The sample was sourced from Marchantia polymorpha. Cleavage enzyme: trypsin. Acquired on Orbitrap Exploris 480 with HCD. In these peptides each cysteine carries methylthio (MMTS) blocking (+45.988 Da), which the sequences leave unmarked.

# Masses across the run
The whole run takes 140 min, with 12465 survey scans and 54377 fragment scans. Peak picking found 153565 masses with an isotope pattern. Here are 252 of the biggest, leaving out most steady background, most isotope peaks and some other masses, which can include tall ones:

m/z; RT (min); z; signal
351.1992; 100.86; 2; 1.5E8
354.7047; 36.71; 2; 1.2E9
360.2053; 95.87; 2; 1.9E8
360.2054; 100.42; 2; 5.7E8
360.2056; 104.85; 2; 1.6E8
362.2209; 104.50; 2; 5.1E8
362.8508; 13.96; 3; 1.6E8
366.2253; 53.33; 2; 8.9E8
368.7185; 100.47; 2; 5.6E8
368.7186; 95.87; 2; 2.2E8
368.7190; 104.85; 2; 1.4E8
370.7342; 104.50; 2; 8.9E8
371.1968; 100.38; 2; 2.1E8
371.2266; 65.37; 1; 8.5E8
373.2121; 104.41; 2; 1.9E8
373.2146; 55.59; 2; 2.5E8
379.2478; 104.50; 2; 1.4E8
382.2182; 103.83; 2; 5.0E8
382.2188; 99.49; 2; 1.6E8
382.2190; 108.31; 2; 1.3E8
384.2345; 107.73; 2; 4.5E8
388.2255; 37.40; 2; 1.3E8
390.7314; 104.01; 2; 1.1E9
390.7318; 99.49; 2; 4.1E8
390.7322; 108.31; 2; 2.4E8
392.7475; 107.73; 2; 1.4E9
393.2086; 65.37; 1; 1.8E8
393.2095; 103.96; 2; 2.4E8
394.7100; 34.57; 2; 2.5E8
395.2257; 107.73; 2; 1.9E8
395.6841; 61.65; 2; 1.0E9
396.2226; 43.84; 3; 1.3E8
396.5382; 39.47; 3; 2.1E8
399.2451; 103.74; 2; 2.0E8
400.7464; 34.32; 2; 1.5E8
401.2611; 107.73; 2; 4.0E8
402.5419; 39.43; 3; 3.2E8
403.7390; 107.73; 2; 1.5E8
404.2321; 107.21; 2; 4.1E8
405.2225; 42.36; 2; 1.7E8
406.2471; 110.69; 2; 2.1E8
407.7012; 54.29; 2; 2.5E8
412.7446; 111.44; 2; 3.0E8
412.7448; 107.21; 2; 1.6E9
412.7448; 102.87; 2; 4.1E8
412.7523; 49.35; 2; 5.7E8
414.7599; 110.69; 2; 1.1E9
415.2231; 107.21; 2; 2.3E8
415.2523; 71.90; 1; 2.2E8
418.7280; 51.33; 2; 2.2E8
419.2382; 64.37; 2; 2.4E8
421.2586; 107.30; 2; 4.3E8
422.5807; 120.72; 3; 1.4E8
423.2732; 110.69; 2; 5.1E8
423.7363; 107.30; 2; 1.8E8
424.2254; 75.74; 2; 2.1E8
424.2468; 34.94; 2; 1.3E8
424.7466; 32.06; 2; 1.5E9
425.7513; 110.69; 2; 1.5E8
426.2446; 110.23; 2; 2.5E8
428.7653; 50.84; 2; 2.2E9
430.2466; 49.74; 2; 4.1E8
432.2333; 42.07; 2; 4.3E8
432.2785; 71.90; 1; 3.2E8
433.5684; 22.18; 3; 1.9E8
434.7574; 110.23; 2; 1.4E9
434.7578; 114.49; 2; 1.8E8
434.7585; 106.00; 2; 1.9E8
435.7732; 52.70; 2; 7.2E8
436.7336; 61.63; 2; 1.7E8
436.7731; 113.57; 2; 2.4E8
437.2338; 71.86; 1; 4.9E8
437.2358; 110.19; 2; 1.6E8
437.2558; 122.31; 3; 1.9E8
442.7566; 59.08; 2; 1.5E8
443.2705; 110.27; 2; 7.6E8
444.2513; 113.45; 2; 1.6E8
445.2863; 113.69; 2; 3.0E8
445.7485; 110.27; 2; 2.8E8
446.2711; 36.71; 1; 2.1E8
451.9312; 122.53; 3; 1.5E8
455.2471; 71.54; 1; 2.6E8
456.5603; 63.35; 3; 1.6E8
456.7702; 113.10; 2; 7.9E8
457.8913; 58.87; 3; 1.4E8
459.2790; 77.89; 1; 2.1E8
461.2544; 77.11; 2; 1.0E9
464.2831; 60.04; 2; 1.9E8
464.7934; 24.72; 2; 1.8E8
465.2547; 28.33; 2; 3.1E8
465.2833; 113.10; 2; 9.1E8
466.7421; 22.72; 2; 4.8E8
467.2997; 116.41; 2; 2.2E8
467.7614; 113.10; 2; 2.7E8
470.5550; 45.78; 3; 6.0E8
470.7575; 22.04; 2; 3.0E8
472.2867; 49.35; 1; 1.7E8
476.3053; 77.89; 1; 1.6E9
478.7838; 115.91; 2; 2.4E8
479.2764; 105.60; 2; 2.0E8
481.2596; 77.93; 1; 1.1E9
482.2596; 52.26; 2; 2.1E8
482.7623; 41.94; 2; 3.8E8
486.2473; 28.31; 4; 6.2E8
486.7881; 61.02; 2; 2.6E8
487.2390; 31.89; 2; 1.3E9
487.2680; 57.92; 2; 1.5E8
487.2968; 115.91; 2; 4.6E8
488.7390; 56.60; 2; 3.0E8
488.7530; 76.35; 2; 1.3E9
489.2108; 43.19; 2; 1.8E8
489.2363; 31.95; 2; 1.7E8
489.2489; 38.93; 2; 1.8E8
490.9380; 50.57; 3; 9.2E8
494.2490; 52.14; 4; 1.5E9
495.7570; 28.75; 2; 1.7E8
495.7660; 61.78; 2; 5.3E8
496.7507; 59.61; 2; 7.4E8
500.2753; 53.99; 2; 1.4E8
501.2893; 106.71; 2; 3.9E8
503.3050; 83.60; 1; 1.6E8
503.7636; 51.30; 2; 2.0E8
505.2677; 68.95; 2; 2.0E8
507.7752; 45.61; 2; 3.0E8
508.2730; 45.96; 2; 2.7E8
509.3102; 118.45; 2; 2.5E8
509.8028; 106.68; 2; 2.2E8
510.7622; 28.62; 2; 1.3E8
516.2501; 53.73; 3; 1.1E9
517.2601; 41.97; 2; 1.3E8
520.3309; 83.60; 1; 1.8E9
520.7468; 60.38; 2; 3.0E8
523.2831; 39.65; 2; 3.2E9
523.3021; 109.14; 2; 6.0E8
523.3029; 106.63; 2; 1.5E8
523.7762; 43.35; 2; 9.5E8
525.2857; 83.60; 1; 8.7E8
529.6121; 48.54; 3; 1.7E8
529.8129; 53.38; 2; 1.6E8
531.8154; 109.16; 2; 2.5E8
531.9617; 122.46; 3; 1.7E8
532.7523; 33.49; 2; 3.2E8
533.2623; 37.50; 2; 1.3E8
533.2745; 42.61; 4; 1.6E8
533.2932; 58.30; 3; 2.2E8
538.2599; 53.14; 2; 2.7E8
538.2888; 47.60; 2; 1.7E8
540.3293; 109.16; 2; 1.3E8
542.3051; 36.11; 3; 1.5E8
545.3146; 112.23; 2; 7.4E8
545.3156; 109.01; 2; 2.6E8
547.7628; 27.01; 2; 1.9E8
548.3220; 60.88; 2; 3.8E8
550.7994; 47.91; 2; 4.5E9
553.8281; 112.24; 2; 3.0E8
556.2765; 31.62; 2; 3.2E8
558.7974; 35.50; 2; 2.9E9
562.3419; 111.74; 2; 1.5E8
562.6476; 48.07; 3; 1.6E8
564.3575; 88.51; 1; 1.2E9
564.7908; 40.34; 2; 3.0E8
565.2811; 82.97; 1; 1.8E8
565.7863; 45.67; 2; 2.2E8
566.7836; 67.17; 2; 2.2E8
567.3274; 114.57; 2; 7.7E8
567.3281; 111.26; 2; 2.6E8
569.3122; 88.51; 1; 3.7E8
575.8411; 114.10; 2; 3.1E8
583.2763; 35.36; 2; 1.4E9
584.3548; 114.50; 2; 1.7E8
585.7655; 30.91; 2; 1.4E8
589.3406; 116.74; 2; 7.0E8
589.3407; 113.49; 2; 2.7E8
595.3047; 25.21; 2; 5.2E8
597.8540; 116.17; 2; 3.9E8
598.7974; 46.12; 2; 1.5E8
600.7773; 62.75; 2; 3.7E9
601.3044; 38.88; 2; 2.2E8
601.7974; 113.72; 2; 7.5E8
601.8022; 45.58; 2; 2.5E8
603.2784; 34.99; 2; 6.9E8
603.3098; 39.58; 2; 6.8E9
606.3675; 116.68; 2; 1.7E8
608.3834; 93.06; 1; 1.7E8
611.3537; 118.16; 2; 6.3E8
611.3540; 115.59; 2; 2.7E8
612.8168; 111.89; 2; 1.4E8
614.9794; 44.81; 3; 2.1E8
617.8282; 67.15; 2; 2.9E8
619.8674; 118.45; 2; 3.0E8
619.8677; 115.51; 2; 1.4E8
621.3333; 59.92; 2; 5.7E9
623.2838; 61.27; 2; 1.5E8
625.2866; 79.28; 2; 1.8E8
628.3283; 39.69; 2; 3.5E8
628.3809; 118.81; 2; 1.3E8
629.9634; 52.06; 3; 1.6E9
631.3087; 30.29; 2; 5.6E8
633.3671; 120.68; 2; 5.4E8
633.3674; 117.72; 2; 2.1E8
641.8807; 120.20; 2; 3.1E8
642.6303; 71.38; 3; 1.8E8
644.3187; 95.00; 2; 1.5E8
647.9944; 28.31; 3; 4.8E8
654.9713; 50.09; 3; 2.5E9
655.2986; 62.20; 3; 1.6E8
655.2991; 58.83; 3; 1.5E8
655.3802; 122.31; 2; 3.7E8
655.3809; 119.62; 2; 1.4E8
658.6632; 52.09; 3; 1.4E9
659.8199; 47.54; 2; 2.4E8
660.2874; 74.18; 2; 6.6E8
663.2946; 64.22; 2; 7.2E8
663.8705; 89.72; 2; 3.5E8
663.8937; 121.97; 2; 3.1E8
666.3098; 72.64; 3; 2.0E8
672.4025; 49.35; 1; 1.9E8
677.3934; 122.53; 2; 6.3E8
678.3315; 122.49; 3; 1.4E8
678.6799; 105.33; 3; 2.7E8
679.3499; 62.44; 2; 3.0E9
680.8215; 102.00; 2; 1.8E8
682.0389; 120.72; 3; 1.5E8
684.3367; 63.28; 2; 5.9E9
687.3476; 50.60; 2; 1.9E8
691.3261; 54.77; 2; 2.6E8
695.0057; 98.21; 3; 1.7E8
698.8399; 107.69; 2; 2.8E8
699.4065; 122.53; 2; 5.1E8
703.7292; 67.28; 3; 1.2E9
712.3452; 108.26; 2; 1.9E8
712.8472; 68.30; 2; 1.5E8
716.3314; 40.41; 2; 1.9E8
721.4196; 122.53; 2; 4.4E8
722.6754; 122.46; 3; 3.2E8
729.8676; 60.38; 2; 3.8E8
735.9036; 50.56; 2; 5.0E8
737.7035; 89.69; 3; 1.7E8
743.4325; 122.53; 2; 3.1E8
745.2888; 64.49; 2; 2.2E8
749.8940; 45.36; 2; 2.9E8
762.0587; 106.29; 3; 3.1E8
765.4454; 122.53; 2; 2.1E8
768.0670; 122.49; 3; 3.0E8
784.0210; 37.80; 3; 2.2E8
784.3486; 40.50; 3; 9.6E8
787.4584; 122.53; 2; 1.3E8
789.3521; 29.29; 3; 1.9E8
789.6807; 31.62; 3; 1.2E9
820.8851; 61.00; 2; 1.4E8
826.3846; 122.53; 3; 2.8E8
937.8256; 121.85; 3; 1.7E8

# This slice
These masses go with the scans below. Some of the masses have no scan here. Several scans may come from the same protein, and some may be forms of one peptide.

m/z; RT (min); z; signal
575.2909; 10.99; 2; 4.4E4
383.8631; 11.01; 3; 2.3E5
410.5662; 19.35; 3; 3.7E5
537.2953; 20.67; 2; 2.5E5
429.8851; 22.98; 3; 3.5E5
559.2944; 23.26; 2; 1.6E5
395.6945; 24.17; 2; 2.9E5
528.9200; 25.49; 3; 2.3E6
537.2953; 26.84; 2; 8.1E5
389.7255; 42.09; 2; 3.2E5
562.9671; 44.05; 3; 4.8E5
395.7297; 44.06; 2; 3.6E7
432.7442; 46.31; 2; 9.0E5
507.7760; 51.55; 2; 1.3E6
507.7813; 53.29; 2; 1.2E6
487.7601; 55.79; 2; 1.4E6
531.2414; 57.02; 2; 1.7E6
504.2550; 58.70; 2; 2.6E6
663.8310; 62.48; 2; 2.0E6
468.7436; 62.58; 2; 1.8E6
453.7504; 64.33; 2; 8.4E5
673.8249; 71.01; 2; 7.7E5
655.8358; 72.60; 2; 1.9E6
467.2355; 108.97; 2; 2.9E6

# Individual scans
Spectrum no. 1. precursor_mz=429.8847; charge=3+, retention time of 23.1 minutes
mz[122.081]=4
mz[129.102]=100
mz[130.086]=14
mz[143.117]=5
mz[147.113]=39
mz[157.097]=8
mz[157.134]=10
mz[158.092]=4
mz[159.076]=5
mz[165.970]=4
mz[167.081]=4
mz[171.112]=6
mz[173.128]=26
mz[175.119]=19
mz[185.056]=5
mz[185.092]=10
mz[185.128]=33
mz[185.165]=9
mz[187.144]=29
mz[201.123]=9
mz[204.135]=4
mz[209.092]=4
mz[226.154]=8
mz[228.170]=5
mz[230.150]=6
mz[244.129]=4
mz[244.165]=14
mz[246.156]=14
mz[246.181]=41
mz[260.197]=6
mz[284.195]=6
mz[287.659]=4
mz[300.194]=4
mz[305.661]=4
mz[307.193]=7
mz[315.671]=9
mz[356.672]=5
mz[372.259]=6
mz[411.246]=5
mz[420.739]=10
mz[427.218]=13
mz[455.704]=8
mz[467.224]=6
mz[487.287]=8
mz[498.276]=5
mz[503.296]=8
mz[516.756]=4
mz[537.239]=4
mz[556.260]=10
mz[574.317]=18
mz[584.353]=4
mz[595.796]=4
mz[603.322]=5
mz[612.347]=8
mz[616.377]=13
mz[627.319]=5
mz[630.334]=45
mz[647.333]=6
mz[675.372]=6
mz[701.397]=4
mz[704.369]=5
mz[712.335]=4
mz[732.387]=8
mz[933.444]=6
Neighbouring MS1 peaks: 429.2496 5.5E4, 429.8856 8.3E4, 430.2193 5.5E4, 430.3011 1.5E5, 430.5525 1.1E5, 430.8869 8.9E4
Candidate sequences: {"PSIEEGTSDKPK": "99%"}
Source protein: AMP-activated protein kinase glycogen-binding domain-containing protein (AXG93_2278s1220, A0A176WHF5)
Fragment ions:
- y1-H2O, 129.102
- y1-NH3, 130.086
- y1, 147.113
- a2, 157.097
- b2-H2O, 167.081
- b2, 185.092
- y2-H2O, 226.154
- y2, 244.165
- y5++, 287.659
- y3, 372.259
- b4, 427.218
- y4, 487.287
- b5, 556.260
- y5, 574.317
- y11++, 595.796
- y6, 675.372
- y7, 732.387

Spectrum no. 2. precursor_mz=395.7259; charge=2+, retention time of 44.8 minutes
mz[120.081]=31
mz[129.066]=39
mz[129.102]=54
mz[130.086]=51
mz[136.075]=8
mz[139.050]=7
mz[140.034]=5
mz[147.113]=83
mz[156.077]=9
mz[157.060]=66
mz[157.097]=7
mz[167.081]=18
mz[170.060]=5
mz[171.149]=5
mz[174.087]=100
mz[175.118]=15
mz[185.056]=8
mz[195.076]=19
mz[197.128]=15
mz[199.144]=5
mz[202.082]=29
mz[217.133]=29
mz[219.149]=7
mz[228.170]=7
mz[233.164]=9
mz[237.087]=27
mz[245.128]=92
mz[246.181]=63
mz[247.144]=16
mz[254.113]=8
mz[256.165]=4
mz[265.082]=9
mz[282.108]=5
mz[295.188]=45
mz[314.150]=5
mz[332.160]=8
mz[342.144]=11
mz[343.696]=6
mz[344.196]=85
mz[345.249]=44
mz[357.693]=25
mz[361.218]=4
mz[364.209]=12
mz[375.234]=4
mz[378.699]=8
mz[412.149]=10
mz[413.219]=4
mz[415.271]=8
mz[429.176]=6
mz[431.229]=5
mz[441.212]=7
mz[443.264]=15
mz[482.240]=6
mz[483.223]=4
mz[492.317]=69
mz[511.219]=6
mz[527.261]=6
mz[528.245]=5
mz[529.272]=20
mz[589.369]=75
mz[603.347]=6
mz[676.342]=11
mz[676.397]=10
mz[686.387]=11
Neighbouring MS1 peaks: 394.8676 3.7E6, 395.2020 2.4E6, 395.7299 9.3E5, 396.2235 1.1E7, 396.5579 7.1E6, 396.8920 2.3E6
Candidate sequences: {"NSPFVVK": "99%"}
Source protein: allene-oxide cyclase (AXG93_517s1220, A0A176VJ53)
Fragment ions:
- imm F, 120.081
- y1-H2O, 129.102
- y1-NH3, 130.086
- y1, 147.113
- internal VV-CO, 171.149
- a2, 174.087
- b2-NH3, 185.056
- internal VV, 199.144
- b2, 202.082
- internal PF-CO, 217.133
- internal FV-CO, 219.149
- y2-H2O, 228.170
- internal PF, 245.128
- y2, 246.181
- internal FV, 247.144
- b3-NH3, 282.108
- y5++, 295.188
- internal SPF-H2O, 314.150
- internal SPF, 332.160
- internal PFV, 344.196
- y3, 345.249
- b4-NH3, 429.176
- internal SPFV, 431.229
- internal PFVV, 443.264
- y4, 492.317
- b5-H2O, 527.261
- b5-NH3, 528.245
- y5, 589.369
- y6, 676.397

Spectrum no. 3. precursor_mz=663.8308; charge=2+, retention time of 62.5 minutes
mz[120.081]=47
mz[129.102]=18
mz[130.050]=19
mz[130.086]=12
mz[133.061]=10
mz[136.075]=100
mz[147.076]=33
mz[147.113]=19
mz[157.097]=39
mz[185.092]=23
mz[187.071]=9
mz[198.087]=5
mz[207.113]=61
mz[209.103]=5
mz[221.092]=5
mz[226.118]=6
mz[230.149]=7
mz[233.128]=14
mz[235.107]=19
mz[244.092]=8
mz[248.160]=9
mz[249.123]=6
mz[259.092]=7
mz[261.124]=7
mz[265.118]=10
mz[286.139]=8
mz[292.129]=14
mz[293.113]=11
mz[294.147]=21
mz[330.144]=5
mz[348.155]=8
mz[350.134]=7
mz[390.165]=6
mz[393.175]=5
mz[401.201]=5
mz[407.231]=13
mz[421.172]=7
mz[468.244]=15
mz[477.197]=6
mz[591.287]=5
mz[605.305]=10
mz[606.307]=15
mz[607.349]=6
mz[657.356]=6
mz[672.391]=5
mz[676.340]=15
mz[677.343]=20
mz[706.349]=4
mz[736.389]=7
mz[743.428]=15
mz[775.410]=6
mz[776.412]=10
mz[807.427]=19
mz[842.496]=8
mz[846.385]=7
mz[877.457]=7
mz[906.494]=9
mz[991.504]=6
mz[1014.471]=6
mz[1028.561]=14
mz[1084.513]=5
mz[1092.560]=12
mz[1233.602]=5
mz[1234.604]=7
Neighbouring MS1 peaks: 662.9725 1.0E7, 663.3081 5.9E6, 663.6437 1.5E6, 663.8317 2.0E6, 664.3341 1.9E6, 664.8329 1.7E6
Candidate sequences: {"AYGEVAETVIM[Oxidation]K": "99%"}
Source protein: RRM domain-containing protein (AXG93_3617s1200, A0A176WDB5)
Fragment ions:
- y1-H2O, 129.102
- y1-NH3, 130.086
- imm Y, 136.075
- y1, 147.113
- a2, 207.113
- y2-CH4SO, 230.149
- b2, 235.107
- internal GEV, 286.139
- b3, 292.129
- y2, 294.147
- internal YGE, 350.134
- a4, 393.175
- internal VAET, 401.201
- y3, 407.231
- b4, 421.172
- y5, 607.349
- y6-CH4SO, 672.391
- y6, 736.389
- y7-CH4SO, 743.428
- y7, 807.427
- y8-CH4SO, 842.496
- y8, 906.494
- y10-CH4SO, 1028.561
- y10, 1092.560
Apparently also in the isolation window: SPYEEFGGGANTVAHGYTK (3+, m/z 662.30): b2 185.092, y2 248.160, b3 348.155, y4 468.244, b4 477.197, y5 605.305, y6 676.340, y7 775.410

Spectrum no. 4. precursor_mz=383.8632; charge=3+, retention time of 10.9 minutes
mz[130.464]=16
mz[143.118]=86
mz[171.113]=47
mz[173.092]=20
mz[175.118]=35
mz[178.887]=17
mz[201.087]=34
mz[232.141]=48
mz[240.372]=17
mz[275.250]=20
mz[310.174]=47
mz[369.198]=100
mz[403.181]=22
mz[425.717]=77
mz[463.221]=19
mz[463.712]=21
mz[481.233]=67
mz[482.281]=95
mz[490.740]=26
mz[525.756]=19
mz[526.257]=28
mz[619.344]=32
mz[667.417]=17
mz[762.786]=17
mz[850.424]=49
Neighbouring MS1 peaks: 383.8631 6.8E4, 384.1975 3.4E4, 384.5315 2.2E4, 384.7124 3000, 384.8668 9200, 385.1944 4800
Candidate sequences: {"VAESGSHLHGR": "99%"}
Source protein: XS domain-containing protein (AXG93_4368s1930, A0A176VZC0)
Fragment ions:
- a2, 143.118
- b2, 171.113
- internal AE-CO, 173.092
- y1, 175.118
- internal AE, 201.087
- y2, 232.141
- y5++, 310.174
- y3, 369.198
- y8++, 425.717
- y9-H2O++, 481.233
- y4, 482.281
- y10++, 525.756
- y5, 619.344
- y8, 850.424

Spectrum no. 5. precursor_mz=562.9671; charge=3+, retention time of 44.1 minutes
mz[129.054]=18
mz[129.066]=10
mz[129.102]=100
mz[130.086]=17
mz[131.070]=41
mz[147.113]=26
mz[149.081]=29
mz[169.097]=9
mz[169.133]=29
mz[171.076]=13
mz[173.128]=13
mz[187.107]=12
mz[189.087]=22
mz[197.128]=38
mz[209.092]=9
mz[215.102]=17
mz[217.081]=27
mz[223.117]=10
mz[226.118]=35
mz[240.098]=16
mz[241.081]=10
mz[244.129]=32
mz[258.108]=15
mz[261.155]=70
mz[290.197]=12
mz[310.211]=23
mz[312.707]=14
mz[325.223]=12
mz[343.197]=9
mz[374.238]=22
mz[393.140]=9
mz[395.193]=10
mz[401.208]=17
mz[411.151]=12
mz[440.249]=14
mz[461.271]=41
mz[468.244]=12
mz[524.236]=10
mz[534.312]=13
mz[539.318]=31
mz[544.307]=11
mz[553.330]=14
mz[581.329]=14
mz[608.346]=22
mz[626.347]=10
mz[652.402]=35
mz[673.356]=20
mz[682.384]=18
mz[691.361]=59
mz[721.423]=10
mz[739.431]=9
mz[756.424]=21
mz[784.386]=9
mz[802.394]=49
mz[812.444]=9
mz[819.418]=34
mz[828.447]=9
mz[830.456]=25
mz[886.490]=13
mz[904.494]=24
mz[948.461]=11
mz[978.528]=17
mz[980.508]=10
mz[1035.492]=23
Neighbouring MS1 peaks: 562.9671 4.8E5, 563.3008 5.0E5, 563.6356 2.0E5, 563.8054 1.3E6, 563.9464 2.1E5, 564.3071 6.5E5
Candidate sequences: {"VDKPVISEQETSINK": "99%"}
Source protein: AMP-activated protein kinase glycogen-binding domain-containing protein (AXG93_2278s1220, A0A176WHF5)
Fragment ions:
- y1-H2O, 129.102
- y1-NH3, 130.086
- y1, 147.113
- internal PV-CO, 169.133
- internal TS-H2O, 171.076
- a2, 187.107
- internal TS, 189.087
- internal PV, 197.128
- b2, 215.102
- internal SE, 217.081
- internal EQ-H2O, 240.098
- y2-NH3, 244.129
- internal EQ, 258.108
- y2, 261.155
- internal PVI, 310.211
- internal KPV, 325.223
- b3, 343.197
- y3, 374.238
- y7-H2O++, 401.208
- b4, 440.249
- y4, 461.271
- b5, 539.318
- y5-H2O, 544.307
- b6, 652.402
- y6-H2O, 673.356
- y6, 691.361
- b7-H2O, 721.423
- b7, 739.431
- y7-NH3, 802.394
- y7, 819.418
- y8, 948.461
- b9-H2O, 978.528
- y9, 1035.492

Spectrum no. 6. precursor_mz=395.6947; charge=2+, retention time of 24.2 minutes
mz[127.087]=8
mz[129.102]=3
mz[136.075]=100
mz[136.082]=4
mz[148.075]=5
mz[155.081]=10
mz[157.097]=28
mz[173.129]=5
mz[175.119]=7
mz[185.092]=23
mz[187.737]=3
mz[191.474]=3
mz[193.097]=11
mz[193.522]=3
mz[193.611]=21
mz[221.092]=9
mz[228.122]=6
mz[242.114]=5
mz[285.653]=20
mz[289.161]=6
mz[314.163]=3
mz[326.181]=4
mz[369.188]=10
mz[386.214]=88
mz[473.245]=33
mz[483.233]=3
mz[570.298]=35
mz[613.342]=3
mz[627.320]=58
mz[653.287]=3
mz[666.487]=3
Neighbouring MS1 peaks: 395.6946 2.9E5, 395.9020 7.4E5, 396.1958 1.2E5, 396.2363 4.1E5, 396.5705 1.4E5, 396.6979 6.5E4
Candidate sequences: {"YGPSPGGR": "99%"}
Source protein: RRM domain-containing protein (AXG93_3617s1200, A0A176WDB5)
Fragment ions:
- internal GP-CO, 127.087
- imm Y, 136.075
- internal GP, 155.081
- internal PS-CO, 157.097
- y1, 175.119
- internal PS, 185.092
- a2, 193.097
- y4++, 193.611
- b2, 221.092
- y5-H2O++, 228.122
- internal GPS, 242.114
- y6++, 285.653
- y3, 289.161
- y7++, 314.163
- y4-NH3, 369.188
- y4, 386.214
- y5, 473.245
- y6, 570.298
- y7, 627.320

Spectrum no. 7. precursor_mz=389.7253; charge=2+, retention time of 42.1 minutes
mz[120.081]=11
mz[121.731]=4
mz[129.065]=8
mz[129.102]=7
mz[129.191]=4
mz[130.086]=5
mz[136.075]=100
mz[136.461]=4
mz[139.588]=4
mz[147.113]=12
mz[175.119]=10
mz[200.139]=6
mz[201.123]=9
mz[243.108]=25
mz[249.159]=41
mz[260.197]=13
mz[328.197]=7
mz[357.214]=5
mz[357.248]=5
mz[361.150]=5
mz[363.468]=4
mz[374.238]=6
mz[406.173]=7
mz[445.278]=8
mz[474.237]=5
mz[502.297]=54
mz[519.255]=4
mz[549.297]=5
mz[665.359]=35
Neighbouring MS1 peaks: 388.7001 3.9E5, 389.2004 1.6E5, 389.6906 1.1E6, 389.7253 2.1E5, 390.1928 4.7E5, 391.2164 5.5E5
Candidate sequences: {"LYGANLK": "99%"}
Source protein: Potassium channel tetramerisation-type BTB domain-containing protein (AXG93_3818s1110, A0A176VI80)
Fragment ions:
- internal GA, 129.065
- y1-H2O, 129.102
- y1-NH3, 130.086
- imm Y, 136.075
- y1, 147.113
- internal GAN, 243.108
- a2, 249.159
- y2, 260.197
- y3-NH3, 357.214
- y3, 374.238
- internal YGAN, 406.173
- y4, 445.278
- y5, 502.297
- b5, 519.255
- y6, 665.359

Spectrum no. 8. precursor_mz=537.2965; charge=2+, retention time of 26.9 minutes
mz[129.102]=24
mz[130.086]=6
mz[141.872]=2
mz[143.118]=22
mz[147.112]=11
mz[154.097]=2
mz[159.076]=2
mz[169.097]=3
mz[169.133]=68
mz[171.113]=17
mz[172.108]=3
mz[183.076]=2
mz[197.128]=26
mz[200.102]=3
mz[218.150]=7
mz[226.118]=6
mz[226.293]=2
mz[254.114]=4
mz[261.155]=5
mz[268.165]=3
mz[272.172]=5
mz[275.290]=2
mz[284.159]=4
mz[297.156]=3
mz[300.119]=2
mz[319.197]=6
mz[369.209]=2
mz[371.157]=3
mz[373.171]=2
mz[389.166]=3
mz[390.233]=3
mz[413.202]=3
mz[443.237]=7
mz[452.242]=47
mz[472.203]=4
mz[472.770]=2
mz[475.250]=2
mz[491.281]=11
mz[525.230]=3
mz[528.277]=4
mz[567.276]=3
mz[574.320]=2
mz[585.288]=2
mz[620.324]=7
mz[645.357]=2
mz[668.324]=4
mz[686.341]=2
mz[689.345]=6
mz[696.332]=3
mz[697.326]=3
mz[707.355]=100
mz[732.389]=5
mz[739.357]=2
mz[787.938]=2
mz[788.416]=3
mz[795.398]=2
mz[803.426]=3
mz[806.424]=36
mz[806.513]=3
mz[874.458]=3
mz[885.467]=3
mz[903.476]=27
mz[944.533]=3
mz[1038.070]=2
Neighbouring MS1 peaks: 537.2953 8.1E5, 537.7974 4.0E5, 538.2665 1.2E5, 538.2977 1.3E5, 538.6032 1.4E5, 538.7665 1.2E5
Candidate sequences: {"VAPVSETATAK": "99%"}
Source protein: SHSP domain-containing protein (AXG93_4332s1130, A0A176W4U3)
Fragment ions:
- y1-H2O, 129.102
- y1-NH3, 130.086
- a2, 143.118
- y1, 147.112
- internal AP, 169.097
- internal PV-CO, 169.133
- b2, 171.113
- internal PV, 197.128
- y2, 218.150
- b3, 268.165
- internal PVS, 284.159
- y3, 319.197
- internal SETA, 389.166
- y4, 390.233
- internal PVSE, 413.202
- y9-H2O++, 443.237
- y9++, 452.242
- y5, 491.281
- internal PVSETA, 585.288
- y6, 620.324
- y7-H2O, 689.345
- y7, 707.355
- y8-H2O, 788.416
- y8, 806.424
- y9-H2O, 885.467
- y9, 903.476
Apparently also in the isolation window: QAAASAVDVNK (2+, m/z 537.28): b2 200.102, y2 261.155, y4 475.250, y5 574.320, y6 645.357, y7 732.389, y8 803.426, y9 874.458

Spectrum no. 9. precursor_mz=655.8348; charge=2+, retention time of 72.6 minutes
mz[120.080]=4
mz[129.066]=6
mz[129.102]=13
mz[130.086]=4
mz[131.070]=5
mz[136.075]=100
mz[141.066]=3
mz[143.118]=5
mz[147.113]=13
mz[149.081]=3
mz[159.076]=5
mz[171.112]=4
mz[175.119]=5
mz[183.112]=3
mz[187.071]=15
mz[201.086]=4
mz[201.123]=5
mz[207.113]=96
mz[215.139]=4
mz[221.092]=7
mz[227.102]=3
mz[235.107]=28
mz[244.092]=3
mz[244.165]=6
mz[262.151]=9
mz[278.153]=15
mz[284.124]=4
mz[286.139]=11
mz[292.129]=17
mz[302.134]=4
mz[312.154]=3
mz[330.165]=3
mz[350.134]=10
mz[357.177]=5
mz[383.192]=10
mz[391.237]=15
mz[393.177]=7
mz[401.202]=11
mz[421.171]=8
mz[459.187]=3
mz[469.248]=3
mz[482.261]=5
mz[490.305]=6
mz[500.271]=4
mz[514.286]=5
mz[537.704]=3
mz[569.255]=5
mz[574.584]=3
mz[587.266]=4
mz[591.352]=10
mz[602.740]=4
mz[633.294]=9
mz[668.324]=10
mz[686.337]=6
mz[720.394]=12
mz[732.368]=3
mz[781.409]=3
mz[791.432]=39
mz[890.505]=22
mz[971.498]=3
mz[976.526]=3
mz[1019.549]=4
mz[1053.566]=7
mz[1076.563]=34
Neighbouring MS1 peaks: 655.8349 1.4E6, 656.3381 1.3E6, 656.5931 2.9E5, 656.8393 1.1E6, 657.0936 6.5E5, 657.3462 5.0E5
Relative to scan 3, the neutral mass is about 15.99 Da lighter. Shared peaks include scan 3's b2, b3, b4 and y1. Shifted by that mass: scan 3's y2 to 278.153, y3 to 391.237, y5 to 591.352, y6 to 720.394, y7 to 791.432.
Candidate sequences: {"AYGEVAETVIMK": "99%"}
Source protein: RRM domain-containing protein (AXG93_3617s1200, A0A176WDB5)
Fragment ions:
- y1-H2O, 129.102
- y1-NH3, 130.086
- imm Y, 136.075
- internal VA-CO, 143.118
- y1, 147.113
- internal GE-CO, 159.076
- internal VA, 171.112
- internal TV-H2O, 183.112
- internal GE, 187.071
- internal AE, 201.086
- internal TV, 201.123
- a2, 207.113
- internal YG, 221.092
- b2, 235.107
- y2, 278.153
- internal AET-H2O, 284.124
- internal GEV, 286.139
- b3, 292.129
- internal AET, 302.134
- internal ETV-H2O, 312.154
- internal ETV, 330.165
- internal YGE, 350.134
- internal GEVA, 357.177
- y3, 391.237
- a4, 393.177
- internal VAET, 401.202
- b4, 421.171
- y4, 490.305
- y5, 591.352
- y6, 720.394
- y7, 791.432
- y8, 890.505
- y9, 1019.549
- y10, 1076.563

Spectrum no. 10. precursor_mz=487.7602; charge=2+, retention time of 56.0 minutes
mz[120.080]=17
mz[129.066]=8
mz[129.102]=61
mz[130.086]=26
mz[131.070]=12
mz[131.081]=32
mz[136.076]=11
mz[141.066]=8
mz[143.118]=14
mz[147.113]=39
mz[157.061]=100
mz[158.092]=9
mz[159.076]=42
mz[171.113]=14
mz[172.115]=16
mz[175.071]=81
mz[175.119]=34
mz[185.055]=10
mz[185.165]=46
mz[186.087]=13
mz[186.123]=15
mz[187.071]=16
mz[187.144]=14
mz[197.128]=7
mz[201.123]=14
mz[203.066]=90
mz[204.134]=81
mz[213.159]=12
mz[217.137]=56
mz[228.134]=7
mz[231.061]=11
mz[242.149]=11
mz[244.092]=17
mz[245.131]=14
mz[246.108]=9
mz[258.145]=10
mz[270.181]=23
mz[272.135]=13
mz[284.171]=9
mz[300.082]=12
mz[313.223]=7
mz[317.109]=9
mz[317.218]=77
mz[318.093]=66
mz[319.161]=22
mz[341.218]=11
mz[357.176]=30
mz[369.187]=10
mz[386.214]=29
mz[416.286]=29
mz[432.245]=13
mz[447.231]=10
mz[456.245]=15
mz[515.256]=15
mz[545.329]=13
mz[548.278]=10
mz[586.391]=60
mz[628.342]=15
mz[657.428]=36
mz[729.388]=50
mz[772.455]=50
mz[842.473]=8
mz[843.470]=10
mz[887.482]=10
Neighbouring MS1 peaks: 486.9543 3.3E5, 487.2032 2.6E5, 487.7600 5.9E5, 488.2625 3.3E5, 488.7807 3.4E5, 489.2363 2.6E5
Candidate sequences: {"SDDAGLVLGK": "99%"}
Source protein: 2-isopropylmalate synthase (AXG93_1200s1730, A0A176WL07)
Fragment ions:
- internal AG, 129.066
- y1-H2O, 129.102
- y1-NH3, 130.086
- internal GL-CO, 143.118
- y1, 147.113
- internal DA-CO, 159.076
- internal GL, 171.113
- a2, 175.071
- b2-H2O, 185.055
- internal LV-CO, 185.165
- y2-H2O, 186.123
- internal DA, 187.071
- b2, 203.066
- y2, 204.134
- internal LV, 213.159
- internal DD, 231.061
- internal AGL, 242.149
- internal DAG, 244.092
- internal GLV, 270.181
- b3-H2O, 300.082
- y3, 317.218
- b3, 318.093
- internal AGLV, 341.218
- internal DAGL, 357.176
- y4, 416.286
- y6, 586.391
- y7, 657.428
- y8, 772.455
- y9, 887.482

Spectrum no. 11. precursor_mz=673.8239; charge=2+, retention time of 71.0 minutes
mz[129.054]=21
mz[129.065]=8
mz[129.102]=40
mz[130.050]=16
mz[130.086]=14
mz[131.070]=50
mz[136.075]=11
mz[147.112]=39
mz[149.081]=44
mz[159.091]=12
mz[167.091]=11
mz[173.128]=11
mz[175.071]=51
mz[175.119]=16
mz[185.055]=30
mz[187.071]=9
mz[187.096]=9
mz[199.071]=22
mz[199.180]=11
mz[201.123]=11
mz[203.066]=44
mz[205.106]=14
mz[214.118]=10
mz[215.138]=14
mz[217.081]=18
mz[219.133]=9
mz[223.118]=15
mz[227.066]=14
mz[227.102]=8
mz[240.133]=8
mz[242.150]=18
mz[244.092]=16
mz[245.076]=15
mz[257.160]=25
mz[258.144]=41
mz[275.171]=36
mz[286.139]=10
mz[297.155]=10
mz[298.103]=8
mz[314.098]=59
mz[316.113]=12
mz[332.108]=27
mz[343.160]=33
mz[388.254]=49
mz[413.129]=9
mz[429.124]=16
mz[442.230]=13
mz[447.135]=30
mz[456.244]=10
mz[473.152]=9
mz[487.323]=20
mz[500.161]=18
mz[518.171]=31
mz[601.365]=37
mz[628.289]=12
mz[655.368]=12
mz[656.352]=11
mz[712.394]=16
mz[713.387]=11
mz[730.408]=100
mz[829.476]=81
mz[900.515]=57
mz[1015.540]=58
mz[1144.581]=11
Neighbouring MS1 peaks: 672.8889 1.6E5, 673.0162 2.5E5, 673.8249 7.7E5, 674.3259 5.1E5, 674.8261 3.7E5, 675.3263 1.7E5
Candidate sequences: {"DSEDAVENVLQK": "99%"}
Source protein: RRM domain-containing protein (AXG93_3617s1200, A0A176WDB5)
Fragment ions:
- y1-H2O, 129.102
- y1-NH3, 130.086
- y1, 147.112
- a2, 175.071
- b2-H2O, 185.055
- internal DA, 187.071
- internal SE-H2O, 199.071
- b2, 203.066
- internal NV, 214.118
- internal SE, 217.081
- internal ED-H2O, 227.066
- internal LQ, 242.150
- internal EN, 244.092
- internal ED, 245.076
- y2-H2O, 257.160
- y2-NH3, 258.144
- y2, 275.171
- internal DAV, 286.139
- internal EDA-H2O, 298.103
- b3-H2O, 314.098
- internal EDA, 316.113
- b3, 332.108
- internal VEN, 343.160
- y3, 388.254
- b4-H2O, 429.124
- internal VENV, 442.230
- b4, 447.135
- internal ENVL, 456.244
- y4, 487.323
- b5-H2O, 500.161
- b5, 518.171
- y5, 601.365
- y6-H2O, 712.394
- y6-NH3, 713.387
- y6, 730.408
- y7, 829.476
- y8, 900.515
- y9, 1015.540
- y10, 1144.581

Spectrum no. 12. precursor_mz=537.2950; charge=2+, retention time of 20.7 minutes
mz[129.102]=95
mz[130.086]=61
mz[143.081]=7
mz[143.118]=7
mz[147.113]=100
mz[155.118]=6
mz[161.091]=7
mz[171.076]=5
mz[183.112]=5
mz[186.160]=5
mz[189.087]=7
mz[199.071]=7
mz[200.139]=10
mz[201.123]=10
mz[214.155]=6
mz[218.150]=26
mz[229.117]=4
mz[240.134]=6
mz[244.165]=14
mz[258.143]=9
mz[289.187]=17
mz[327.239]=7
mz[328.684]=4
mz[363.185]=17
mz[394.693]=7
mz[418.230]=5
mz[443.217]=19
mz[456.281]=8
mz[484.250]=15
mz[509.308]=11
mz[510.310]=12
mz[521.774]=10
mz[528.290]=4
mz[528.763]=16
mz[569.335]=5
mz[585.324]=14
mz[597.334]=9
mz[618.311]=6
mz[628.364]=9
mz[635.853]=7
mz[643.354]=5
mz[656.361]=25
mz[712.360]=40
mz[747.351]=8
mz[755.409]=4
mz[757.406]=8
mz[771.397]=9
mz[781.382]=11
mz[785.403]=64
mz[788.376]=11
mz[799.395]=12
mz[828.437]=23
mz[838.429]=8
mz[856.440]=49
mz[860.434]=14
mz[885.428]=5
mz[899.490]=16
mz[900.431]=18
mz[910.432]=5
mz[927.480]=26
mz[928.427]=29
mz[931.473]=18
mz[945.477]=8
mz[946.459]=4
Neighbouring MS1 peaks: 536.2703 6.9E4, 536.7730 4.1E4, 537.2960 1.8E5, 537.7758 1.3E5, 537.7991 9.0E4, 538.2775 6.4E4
Candidate sequences: {"K[Methyl]ALEEAEAAK": "90%"}
Source protein: Coiled-coil domain-containing protein 47 (AXG93_4421s1320, A0A176WFX9)
Fragment ions:
- y1-H2O, 129.102
- y1-NH3, 130.086
- internal AA, 143.081
- y1, 147.113
- a2, 186.160
- y2-H2O, 200.139
- y2-NH3, 201.123
- b2, 214.155
- y2, 218.150
- y3, 289.187
- b3, 327.239
- b6++, 328.684
- y4, 418.230
- internal ALEE, 443.217
- b4, 456.281
- parent-H2O++, 528.290
- b5, 585.324
- y6, 618.311
- a6, 628.364
- b6, 656.361
- y7, 747.351
- a7, 757.406
- b7, 785.403
- b8-H2O, 838.429
- b8, 856.440
- y8, 860.434
- b9, 927.480
- y9, 931.473

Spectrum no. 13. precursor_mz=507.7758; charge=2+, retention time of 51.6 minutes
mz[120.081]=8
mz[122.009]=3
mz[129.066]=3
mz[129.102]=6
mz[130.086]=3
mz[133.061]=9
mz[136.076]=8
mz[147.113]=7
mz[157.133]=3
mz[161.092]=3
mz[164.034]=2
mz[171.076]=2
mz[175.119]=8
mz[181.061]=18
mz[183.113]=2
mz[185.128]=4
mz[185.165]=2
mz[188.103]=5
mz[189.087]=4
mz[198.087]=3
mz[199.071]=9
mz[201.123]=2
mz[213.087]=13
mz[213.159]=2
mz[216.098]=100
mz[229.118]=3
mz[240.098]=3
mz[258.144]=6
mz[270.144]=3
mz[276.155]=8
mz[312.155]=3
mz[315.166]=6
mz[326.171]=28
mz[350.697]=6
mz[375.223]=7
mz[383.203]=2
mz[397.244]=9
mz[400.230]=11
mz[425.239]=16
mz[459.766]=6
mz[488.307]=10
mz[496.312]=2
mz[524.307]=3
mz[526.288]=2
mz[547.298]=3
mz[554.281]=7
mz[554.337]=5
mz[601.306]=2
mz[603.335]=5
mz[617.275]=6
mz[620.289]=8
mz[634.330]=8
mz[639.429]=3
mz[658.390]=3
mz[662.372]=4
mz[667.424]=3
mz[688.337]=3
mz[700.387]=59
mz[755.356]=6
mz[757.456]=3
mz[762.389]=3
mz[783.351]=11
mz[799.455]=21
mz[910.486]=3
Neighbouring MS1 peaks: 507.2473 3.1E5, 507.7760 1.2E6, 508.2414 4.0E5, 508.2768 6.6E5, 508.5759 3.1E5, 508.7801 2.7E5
Candidate sequences: {"SQVPDLVEK": "99%"}
Source protein: S-(hydroxymethyl)glutathione dehydrogenase (AXG93_4368s1370, A0A176VY34)
Fragment ions:
- y1-H2O, 129.102
- y1-NH3, 130.086
- y1, 147.113
- internal LV-CO, 185.165
- a2, 188.103
- b2-H2O, 198.087
- b2-NH3, 199.071
- internal DL-CO, 201.123
- internal PD, 213.087
- internal LV, 213.159
- b2, 216.098
- internal DL, 229.118
- y2-H2O, 258.144
- y2, 276.155
- internal VPD, 312.155
- b3, 315.166
- internal PDL, 326.171
- y6++, 350.697
- y3, 375.223
- y7++, 400.230
- internal VPDL, 425.239
- y4, 488.307
- internal PDLVE, 554.281
- y5, 603.335
- y6, 700.387
- y7, 799.455
- y8-NH3, 910.486

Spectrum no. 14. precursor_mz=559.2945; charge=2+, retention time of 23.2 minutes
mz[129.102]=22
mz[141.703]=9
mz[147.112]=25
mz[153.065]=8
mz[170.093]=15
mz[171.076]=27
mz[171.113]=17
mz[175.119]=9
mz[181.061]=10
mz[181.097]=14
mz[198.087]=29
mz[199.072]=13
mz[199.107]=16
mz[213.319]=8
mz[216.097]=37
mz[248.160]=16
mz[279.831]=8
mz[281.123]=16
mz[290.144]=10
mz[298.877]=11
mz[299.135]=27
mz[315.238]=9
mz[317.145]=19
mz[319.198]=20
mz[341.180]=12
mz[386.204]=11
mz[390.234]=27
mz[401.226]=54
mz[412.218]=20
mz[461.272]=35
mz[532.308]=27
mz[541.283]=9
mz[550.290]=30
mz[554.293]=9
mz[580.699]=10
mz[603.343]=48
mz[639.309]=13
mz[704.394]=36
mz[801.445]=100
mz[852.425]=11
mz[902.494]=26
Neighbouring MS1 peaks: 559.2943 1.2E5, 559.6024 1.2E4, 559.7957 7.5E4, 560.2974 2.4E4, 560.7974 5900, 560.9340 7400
Candidate sequences: {"QSTPTAAAAATK": "99%"}
Source protein: Coiled-coil domain-containing protein 47 (AXG93_4421s1320, A0A176WFX9)
Fragment ions:
- y1-H2O, 129.102
- y1, 147.112
- internal TP-CO, 171.113
- internal TP-H2O, 181.097
- b2-H2O, 198.087
- b2-NH3, 199.072
- internal TP, 199.107
- b2, 216.097
- y2, 248.160
- b3-H2O, 299.135
- b3, 317.145
- y3, 319.198
- internal PTAA, 341.180
- y4, 390.234
- y9++, 401.226
- internal PTAAA, 412.218
- y5, 461.272
- y6, 532.308
- parent-H2O++, 550.290
- y7, 603.343
- b7-H2O, 639.309
- y8, 704.394
- y9, 801.445
- b10-H2O, 852.425
- y10, 902.494

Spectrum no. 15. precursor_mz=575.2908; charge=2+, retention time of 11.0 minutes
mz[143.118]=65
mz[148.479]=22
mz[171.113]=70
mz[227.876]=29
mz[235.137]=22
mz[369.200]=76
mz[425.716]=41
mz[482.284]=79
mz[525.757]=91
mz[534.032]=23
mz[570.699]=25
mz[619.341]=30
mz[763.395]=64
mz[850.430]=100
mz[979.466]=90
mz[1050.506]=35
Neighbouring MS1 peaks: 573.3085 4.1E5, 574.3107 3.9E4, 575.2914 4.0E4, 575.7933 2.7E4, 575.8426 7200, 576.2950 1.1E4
The same neutral mass as scan 4, at another charge and at about the same time. The peaks in common include that scan's b2, y3, y4, y5, y8, y8++ and y10++.
Candidate sequences: {"VAESGSHLHGR": "99%"}
Source protein: XS domain-containing protein (AXG93_4368s1930, A0A176VZC0)
Fragment ions:
- a2, 143.118
- b2, 171.113
- y3, 369.200
- y8++, 425.716
- y4, 482.284
- y10++, 525.757
- y5, 619.341
- y7, 763.395
- y8, 850.430
- y9, 979.466
- y10, 1050.506

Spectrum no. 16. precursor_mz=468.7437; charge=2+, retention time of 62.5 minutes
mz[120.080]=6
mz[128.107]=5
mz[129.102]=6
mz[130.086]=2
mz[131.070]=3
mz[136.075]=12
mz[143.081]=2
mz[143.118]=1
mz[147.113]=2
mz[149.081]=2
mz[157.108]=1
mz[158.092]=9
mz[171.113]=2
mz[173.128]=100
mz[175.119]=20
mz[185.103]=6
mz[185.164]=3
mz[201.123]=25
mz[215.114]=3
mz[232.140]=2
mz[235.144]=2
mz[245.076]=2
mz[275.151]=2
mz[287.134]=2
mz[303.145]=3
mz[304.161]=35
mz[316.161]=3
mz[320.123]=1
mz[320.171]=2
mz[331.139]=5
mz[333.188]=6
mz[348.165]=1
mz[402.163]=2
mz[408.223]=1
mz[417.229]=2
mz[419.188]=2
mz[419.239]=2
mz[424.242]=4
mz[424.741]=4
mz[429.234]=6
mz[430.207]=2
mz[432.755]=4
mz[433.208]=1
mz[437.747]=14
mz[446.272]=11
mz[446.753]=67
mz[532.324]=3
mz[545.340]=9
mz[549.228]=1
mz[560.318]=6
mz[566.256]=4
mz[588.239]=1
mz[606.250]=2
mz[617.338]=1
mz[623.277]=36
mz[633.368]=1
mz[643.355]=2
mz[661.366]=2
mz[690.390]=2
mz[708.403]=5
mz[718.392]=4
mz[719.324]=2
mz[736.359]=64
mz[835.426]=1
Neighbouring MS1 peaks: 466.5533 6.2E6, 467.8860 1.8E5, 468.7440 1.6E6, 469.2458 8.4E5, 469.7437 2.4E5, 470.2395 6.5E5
Candidate sequences: {"TVLGFDER": "99%"}
Source protein: histone deacetylase (Mp_1g20110, A0AAF6AS55)
Fragment ions:
- imm F, 120.080
- internal LG-CO, 143.118
- y1-H2O, 157.108
- y1-NH3, 158.092
- internal LG, 171.113
- a2, 173.128
- y1, 175.119
- b2, 201.123
- internal DE, 245.076
- y2-NH3, 287.134
- y2, 304.161
- internal GFD, 320.123
- y3-NH3, 402.163
- y3, 419.188
- internal LGFD, 433.208
- y4-NH3, 549.228
- y4, 566.256
- y5-NH3, 606.250
- y5, 623.277
- y6, 736.359
- y7, 835.426

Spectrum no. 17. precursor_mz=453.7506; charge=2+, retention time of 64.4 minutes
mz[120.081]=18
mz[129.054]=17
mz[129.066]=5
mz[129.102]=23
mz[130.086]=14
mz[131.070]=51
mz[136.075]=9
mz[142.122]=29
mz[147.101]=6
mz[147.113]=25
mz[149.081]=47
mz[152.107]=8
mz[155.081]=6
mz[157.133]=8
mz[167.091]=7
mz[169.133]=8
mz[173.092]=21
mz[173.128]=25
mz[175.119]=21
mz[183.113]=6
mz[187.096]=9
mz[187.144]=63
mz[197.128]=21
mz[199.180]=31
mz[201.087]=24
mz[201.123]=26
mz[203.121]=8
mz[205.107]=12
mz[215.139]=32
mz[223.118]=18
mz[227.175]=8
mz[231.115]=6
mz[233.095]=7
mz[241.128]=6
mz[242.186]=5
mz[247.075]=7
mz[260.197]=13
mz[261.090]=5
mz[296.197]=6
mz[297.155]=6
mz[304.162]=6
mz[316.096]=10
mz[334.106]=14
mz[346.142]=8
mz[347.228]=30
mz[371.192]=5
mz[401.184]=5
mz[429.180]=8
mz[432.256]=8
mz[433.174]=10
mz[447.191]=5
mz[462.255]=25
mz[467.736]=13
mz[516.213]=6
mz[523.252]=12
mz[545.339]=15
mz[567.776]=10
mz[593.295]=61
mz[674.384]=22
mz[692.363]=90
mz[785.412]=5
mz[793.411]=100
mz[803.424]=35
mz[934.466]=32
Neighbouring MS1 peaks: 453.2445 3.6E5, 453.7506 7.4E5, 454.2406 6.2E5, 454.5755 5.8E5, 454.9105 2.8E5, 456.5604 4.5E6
Candidate sequences: {"ITVMDSLK": "99%"}
Source protein: XS domain-containing protein (AXG93_4368s1930, A0A176VZC0)
Fragment ions:
- y1-H2O, 129.102
- y1-NH3, 130.086
- y1, 147.113
- internal TV-CO, 173.128
- internal TV-H2O, 183.113
- a2, 187.144
- b2-H2O, 197.128
- internal TV, 201.123
- internal VM-CO, 203.121
- b2, 215.139
- y4-NH3++, 223.118
- internal VM, 231.115
- y2-H2O, 242.186
- internal MD, 247.075
- y2, 260.197
- b3-H2O, 296.197
- y5++, 297.155
- internal MDS-H2O, 316.096
- internal MDS, 334.106
- internal VMD, 346.142
- y3, 347.228
- internal VMDS, 433.174
- internal TVMD, 447.191
- y4, 462.255
- y5, 593.295
- y6, 692.363
- y7, 793.411
Apparently also in the isolation window: LLAEMEELKER (3+, m/z 454.24): y1 175.119, b2 227.175, y2 304.162, y3 432.256, y4 545.339, y5 674.384, y6 803.424, y7 934.466

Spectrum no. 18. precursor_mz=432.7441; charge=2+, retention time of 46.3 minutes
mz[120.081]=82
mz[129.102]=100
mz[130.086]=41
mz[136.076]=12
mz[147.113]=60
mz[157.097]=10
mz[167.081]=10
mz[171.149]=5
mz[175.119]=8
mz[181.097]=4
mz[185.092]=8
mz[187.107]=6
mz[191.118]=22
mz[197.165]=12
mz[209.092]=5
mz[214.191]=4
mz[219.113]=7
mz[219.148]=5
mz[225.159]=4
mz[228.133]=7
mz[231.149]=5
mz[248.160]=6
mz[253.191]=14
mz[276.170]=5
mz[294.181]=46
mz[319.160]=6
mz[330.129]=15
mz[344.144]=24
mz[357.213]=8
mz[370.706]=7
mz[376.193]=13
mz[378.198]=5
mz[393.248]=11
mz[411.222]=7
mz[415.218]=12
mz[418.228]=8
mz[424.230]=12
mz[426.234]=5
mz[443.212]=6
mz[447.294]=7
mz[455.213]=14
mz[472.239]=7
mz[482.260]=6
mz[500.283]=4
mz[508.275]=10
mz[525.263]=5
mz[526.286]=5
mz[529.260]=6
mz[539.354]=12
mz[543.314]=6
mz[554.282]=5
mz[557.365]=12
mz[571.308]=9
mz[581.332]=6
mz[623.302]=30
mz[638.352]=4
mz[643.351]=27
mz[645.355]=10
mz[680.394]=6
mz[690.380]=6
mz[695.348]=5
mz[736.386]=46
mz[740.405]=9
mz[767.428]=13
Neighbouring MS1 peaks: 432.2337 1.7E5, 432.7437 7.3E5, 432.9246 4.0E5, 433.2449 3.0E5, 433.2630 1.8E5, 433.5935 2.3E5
Candidate sequences: {"KLDDVFK": "99%"}
Source protein: 2-isopropylmalate synthase (AXG93_1200s1730, A0A176WL07)
Fragment ions:
- imm F, 120.081
- y1-H2O, 129.102
- y1-NH3, 130.086
- y1, 147.113
- a2, 214.191
- b2-NH3, 225.159
- y2-H2O, 276.170
- y2, 294.181
- internal DDV, 330.129
- internal LDD, 344.144
- b3, 357.213
- y3, 393.248
- parent-NH3++, 424.230
- internal LDDV, 443.212
- b4-NH3, 455.213
- b4, 472.239
- y4, 508.275
- a5, 543.314
- b5-NH3, 554.282
- b5, 571.308
- y5, 623.302
- y6, 736.386

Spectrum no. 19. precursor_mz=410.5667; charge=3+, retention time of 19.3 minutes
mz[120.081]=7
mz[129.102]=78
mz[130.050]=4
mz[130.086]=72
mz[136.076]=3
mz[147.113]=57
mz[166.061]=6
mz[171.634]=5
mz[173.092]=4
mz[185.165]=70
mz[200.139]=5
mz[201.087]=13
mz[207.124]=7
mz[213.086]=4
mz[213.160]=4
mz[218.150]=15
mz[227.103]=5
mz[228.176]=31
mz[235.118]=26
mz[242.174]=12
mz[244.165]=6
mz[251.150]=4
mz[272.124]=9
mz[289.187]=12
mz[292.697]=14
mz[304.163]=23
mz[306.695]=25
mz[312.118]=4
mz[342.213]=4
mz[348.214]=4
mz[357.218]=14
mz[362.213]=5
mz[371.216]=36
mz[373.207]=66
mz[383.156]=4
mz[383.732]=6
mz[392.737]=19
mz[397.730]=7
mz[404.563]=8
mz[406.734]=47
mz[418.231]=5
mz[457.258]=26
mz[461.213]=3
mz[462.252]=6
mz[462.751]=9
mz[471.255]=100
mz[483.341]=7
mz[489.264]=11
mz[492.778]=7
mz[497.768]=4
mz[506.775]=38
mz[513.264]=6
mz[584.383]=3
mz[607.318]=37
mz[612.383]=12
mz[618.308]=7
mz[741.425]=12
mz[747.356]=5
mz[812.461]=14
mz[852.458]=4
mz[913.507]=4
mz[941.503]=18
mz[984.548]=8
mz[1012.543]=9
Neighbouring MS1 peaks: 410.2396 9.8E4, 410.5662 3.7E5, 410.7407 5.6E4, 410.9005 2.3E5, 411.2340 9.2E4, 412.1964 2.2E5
Candidate sequences: {"R[Methyl]KALEEAEAAK": "50%", "RK[Methyl]ALEEAEAAK": "40%"}
The fragments leave the site open.
Source protein: Coiled-coil domain-containing protein 47 (AXG93_4421s1320, A0A176WFX9)
Fragment ions, taking the likeliest candidate:
- y1-H2O, 129.102
- y1-NH3, 130.086
- y1, 147.113
- internal EA-CO, 173.092
- y2-H2O, 200.139
- internal EA, 201.087
- y2, 218.150
- b4++, 242.174
- internal AEA, 272.124
- y3, 289.187
- b5++, 306.695
- b6-H2O++, 362.213
- b6++, 371.216
- b7-H2O++, 397.730
- parent-H2O+++, 404.563
- b7++, 406.734
- y4, 418.231
- b8-H2O++, 462.252
- b8++, 471.255
- b4, 483.341
- y5, 489.264
- b9-H2O++, 497.768
- b9++, 506.775
- a5, 584.383
- b5, 612.383
- y6, 618.308
- b6, 741.425
- y7, 747.356
- b7, 812.461
- a8, 913.507
- b8, 941.503
- a9, 984.548
- b9, 1012.543

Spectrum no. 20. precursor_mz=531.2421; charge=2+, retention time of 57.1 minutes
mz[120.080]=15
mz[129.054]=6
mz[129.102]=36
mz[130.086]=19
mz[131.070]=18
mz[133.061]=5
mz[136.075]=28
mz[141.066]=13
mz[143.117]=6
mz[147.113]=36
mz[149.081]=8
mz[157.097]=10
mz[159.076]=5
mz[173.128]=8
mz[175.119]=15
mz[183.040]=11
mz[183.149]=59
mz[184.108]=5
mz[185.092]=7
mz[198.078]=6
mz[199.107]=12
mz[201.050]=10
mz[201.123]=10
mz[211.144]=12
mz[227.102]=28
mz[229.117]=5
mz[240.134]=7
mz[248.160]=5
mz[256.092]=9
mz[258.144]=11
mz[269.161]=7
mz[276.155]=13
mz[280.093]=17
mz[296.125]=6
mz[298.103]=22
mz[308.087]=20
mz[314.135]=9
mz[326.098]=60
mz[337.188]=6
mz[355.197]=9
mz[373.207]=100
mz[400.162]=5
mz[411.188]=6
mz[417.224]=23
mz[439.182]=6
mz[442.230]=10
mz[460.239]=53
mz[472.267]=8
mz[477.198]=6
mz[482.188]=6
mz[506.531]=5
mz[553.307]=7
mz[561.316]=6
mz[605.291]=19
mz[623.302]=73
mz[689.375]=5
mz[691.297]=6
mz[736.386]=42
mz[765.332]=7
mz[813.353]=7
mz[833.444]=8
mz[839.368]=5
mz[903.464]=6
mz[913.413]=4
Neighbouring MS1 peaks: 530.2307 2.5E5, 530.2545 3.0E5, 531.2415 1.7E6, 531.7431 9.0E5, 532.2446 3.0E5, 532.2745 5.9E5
Candidate sequences: unidentified

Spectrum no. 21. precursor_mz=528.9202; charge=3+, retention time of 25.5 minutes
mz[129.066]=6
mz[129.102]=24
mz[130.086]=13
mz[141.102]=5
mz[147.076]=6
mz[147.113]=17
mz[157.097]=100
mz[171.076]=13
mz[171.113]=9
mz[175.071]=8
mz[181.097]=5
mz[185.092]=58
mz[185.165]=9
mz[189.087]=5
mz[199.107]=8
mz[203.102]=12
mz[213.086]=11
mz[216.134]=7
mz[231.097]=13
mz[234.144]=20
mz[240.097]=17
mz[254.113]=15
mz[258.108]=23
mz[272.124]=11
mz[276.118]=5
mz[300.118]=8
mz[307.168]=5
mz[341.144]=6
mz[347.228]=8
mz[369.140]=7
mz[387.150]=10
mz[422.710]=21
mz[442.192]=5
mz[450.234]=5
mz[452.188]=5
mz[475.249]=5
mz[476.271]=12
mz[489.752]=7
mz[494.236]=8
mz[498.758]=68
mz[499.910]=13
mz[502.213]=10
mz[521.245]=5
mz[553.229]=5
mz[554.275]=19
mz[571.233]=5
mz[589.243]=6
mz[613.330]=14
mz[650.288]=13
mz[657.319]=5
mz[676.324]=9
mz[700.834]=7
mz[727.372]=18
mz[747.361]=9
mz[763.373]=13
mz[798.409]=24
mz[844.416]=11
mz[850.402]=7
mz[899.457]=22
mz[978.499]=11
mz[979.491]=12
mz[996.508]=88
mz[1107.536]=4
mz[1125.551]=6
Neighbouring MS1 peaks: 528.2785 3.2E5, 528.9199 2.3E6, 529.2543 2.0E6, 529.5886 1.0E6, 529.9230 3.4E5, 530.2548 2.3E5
Candidate sequences: {"SPSSTEPTANHELSK": "99%"}
Source protein: histone deacetylase (Mp_1g20110, A0AAF6AS55)
Fragment ions:
- y1-H2O, 129.102
- y1-NH3, 130.086
- internal SS-CO, 147.076
- y1, 147.113
- a2, 157.097
- internal ST-H2O, 171.076
- internal PT-CO, 171.113
- internal SS, 175.071
- internal PT-H2O, 181.097
- b2, 185.092
- internal ST, 189.087
- internal PT, 199.107
- internal TE-CO, 203.102
- internal TE-H2O, 213.086
- y2-H2O, 216.134
- internal TE, 231.097
- y2, 234.144
- b3-H2O, 254.113
- internal SST-H2O, 258.108
- b3, 272.124
- internal SST, 276.118
- y5++, 307.168
- b4-H2O, 341.144
- y3, 347.228
- b5-H2O, 442.192
- y8++, 450.234
- internal ANHE, 452.188
- y4, 476.271
- y9-H2O++, 489.752
- internal NHEL, 494.236
- y9++, 498.758
- y14+++, 499.910
- internal PSSTE, 502.213
- internal PTANH, 521.245
- y10-H2O++, 554.275
- b6-H2O, 571.233
- b6, 589.243
- y5, 613.330
- internal PTANHE, 650.288
- y12++, 657.319
- y13++, 700.834
- y6, 727.372
- y7, 798.409
- y8, 899.457
- y9-H2O, 978.499
- y9-NH3, 979.491
- y9, 996.508
- y10-H2O, 1107.536
- y10, 1125.551

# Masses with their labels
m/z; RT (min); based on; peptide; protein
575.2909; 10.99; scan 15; VAESGSHLHGR; XS domain-containing protein (A0A176VZC0)
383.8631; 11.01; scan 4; VAESGSHLHGR; XS domain-containing protein (A0A176VZC0)
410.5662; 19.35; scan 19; R[Methyl]KALEEAEAAK (site uncertain); Coiled-coil domain-containing protein 47 (A0A176WFX9)
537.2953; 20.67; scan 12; K[Methyl]ALEEAEAAK; Coiled-coil domain-containing protein 47 (A0A176WFX9)
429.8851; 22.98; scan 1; PSIEEGTSDKPK; AMP-activated protein kinase glycogen-binding domain-containing protein (A0A176WHF5)
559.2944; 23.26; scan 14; QSTPTAAAAATK; Coiled-coil domain-containing protein 47 (A0A176WFX9)
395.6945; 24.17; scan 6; YGPSPGGR; RRM domain-containing protein (A0A176WDB5)
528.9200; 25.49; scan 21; SPSSTEPTANHELSK; histone deacetylase (A0AAF6AS55)
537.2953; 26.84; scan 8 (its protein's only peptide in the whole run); VAPVSETATAK; SHSP domain-containing protein (A0A176W4U3) (rests on one peptide)
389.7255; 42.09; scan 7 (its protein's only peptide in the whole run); LYGANLK; Potassium channel tetramerisation-type BTB domain-containing protein (A0A176VI80) (rests on one peptide)
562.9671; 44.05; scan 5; VDKPVISEQETSINK; AMP-activated protein kinase glycogen-binding domain-containing protein (A0A176WHF5)
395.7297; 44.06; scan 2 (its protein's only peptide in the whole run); NSPFVVK; allene-oxide cyclase (A0A176VJ53) (rests on one peptide)
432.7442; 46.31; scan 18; KLDDVFK; 2-isopropylmalate synthase (A0A176WL07)
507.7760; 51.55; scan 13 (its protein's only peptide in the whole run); SQVPDLVEK; S-(hydroxymethyl)glutathione dehydrogenase (A0A176VY34) (rests on one peptide)
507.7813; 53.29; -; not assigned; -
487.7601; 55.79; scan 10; SDDAGLVLGK; 2-isopropylmalate synthase (A0A176WL07)
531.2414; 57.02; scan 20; not assigned; -
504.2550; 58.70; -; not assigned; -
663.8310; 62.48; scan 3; AYGEVAETVIM[Oxidation]K; RRM domain-containing protein (A0A176WDB5)
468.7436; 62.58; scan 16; TVLGFDER; histone deacetylase (A0AAF6AS55)
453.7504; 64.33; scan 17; ITVMDSLK; XS domain-containing protein (A0A176VZC0)
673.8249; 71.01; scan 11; DSEDAVENVLQK; RRM domain-containing protein (A0A176WDB5)
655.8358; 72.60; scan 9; AYGEVAETVIMK; RRM domain-containing protein (A0A176WDB5)
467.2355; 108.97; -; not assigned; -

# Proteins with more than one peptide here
- Scans 1 and 5: 2 peptides of AMP-activated protein kinase glycogen-binding domain-containing protein (AXG93_2278s1220, A0A176WHF5). These scans cover residues 458-472 and 553-564 of its 765 residues.
- Scans 3, 6, 9 and 11: 3 peptides of RRM domain-containing protein (AXG93_3617s1200, A0A176WDB5). These scans cover residues 28-39, 155-166 and 229-236 of its 510 residues.
- Scans 4, 15 and 17: 2 peptides of XS domain-containing protein (AXG93_4368s1930, A0A176VZC0). These scans cover residues 198-208 and 997-1004 of its 1013 residues.
- Scans 10 and 18: 2 peptides of 2-isopropylmalate synthase (AXG93_1200s1730, A0A176WL07). These scans cover residues 429-438 and 460-466 of its 643 residues.
- Scans 12, 14 and 19: 3 peptides of Coiled-coil domain-containing protein 47 (AXG93_4421s1320, A0A176WFX9). These scans cover residues 160-171 and 469-479 of its 510 residues.
- Scans 16 and 21: 2 peptides of histone deacetylase (Mp_1g20110, A0AAF6AS55). These scans cover residues 220-234 and 261-268 of its 670 residues.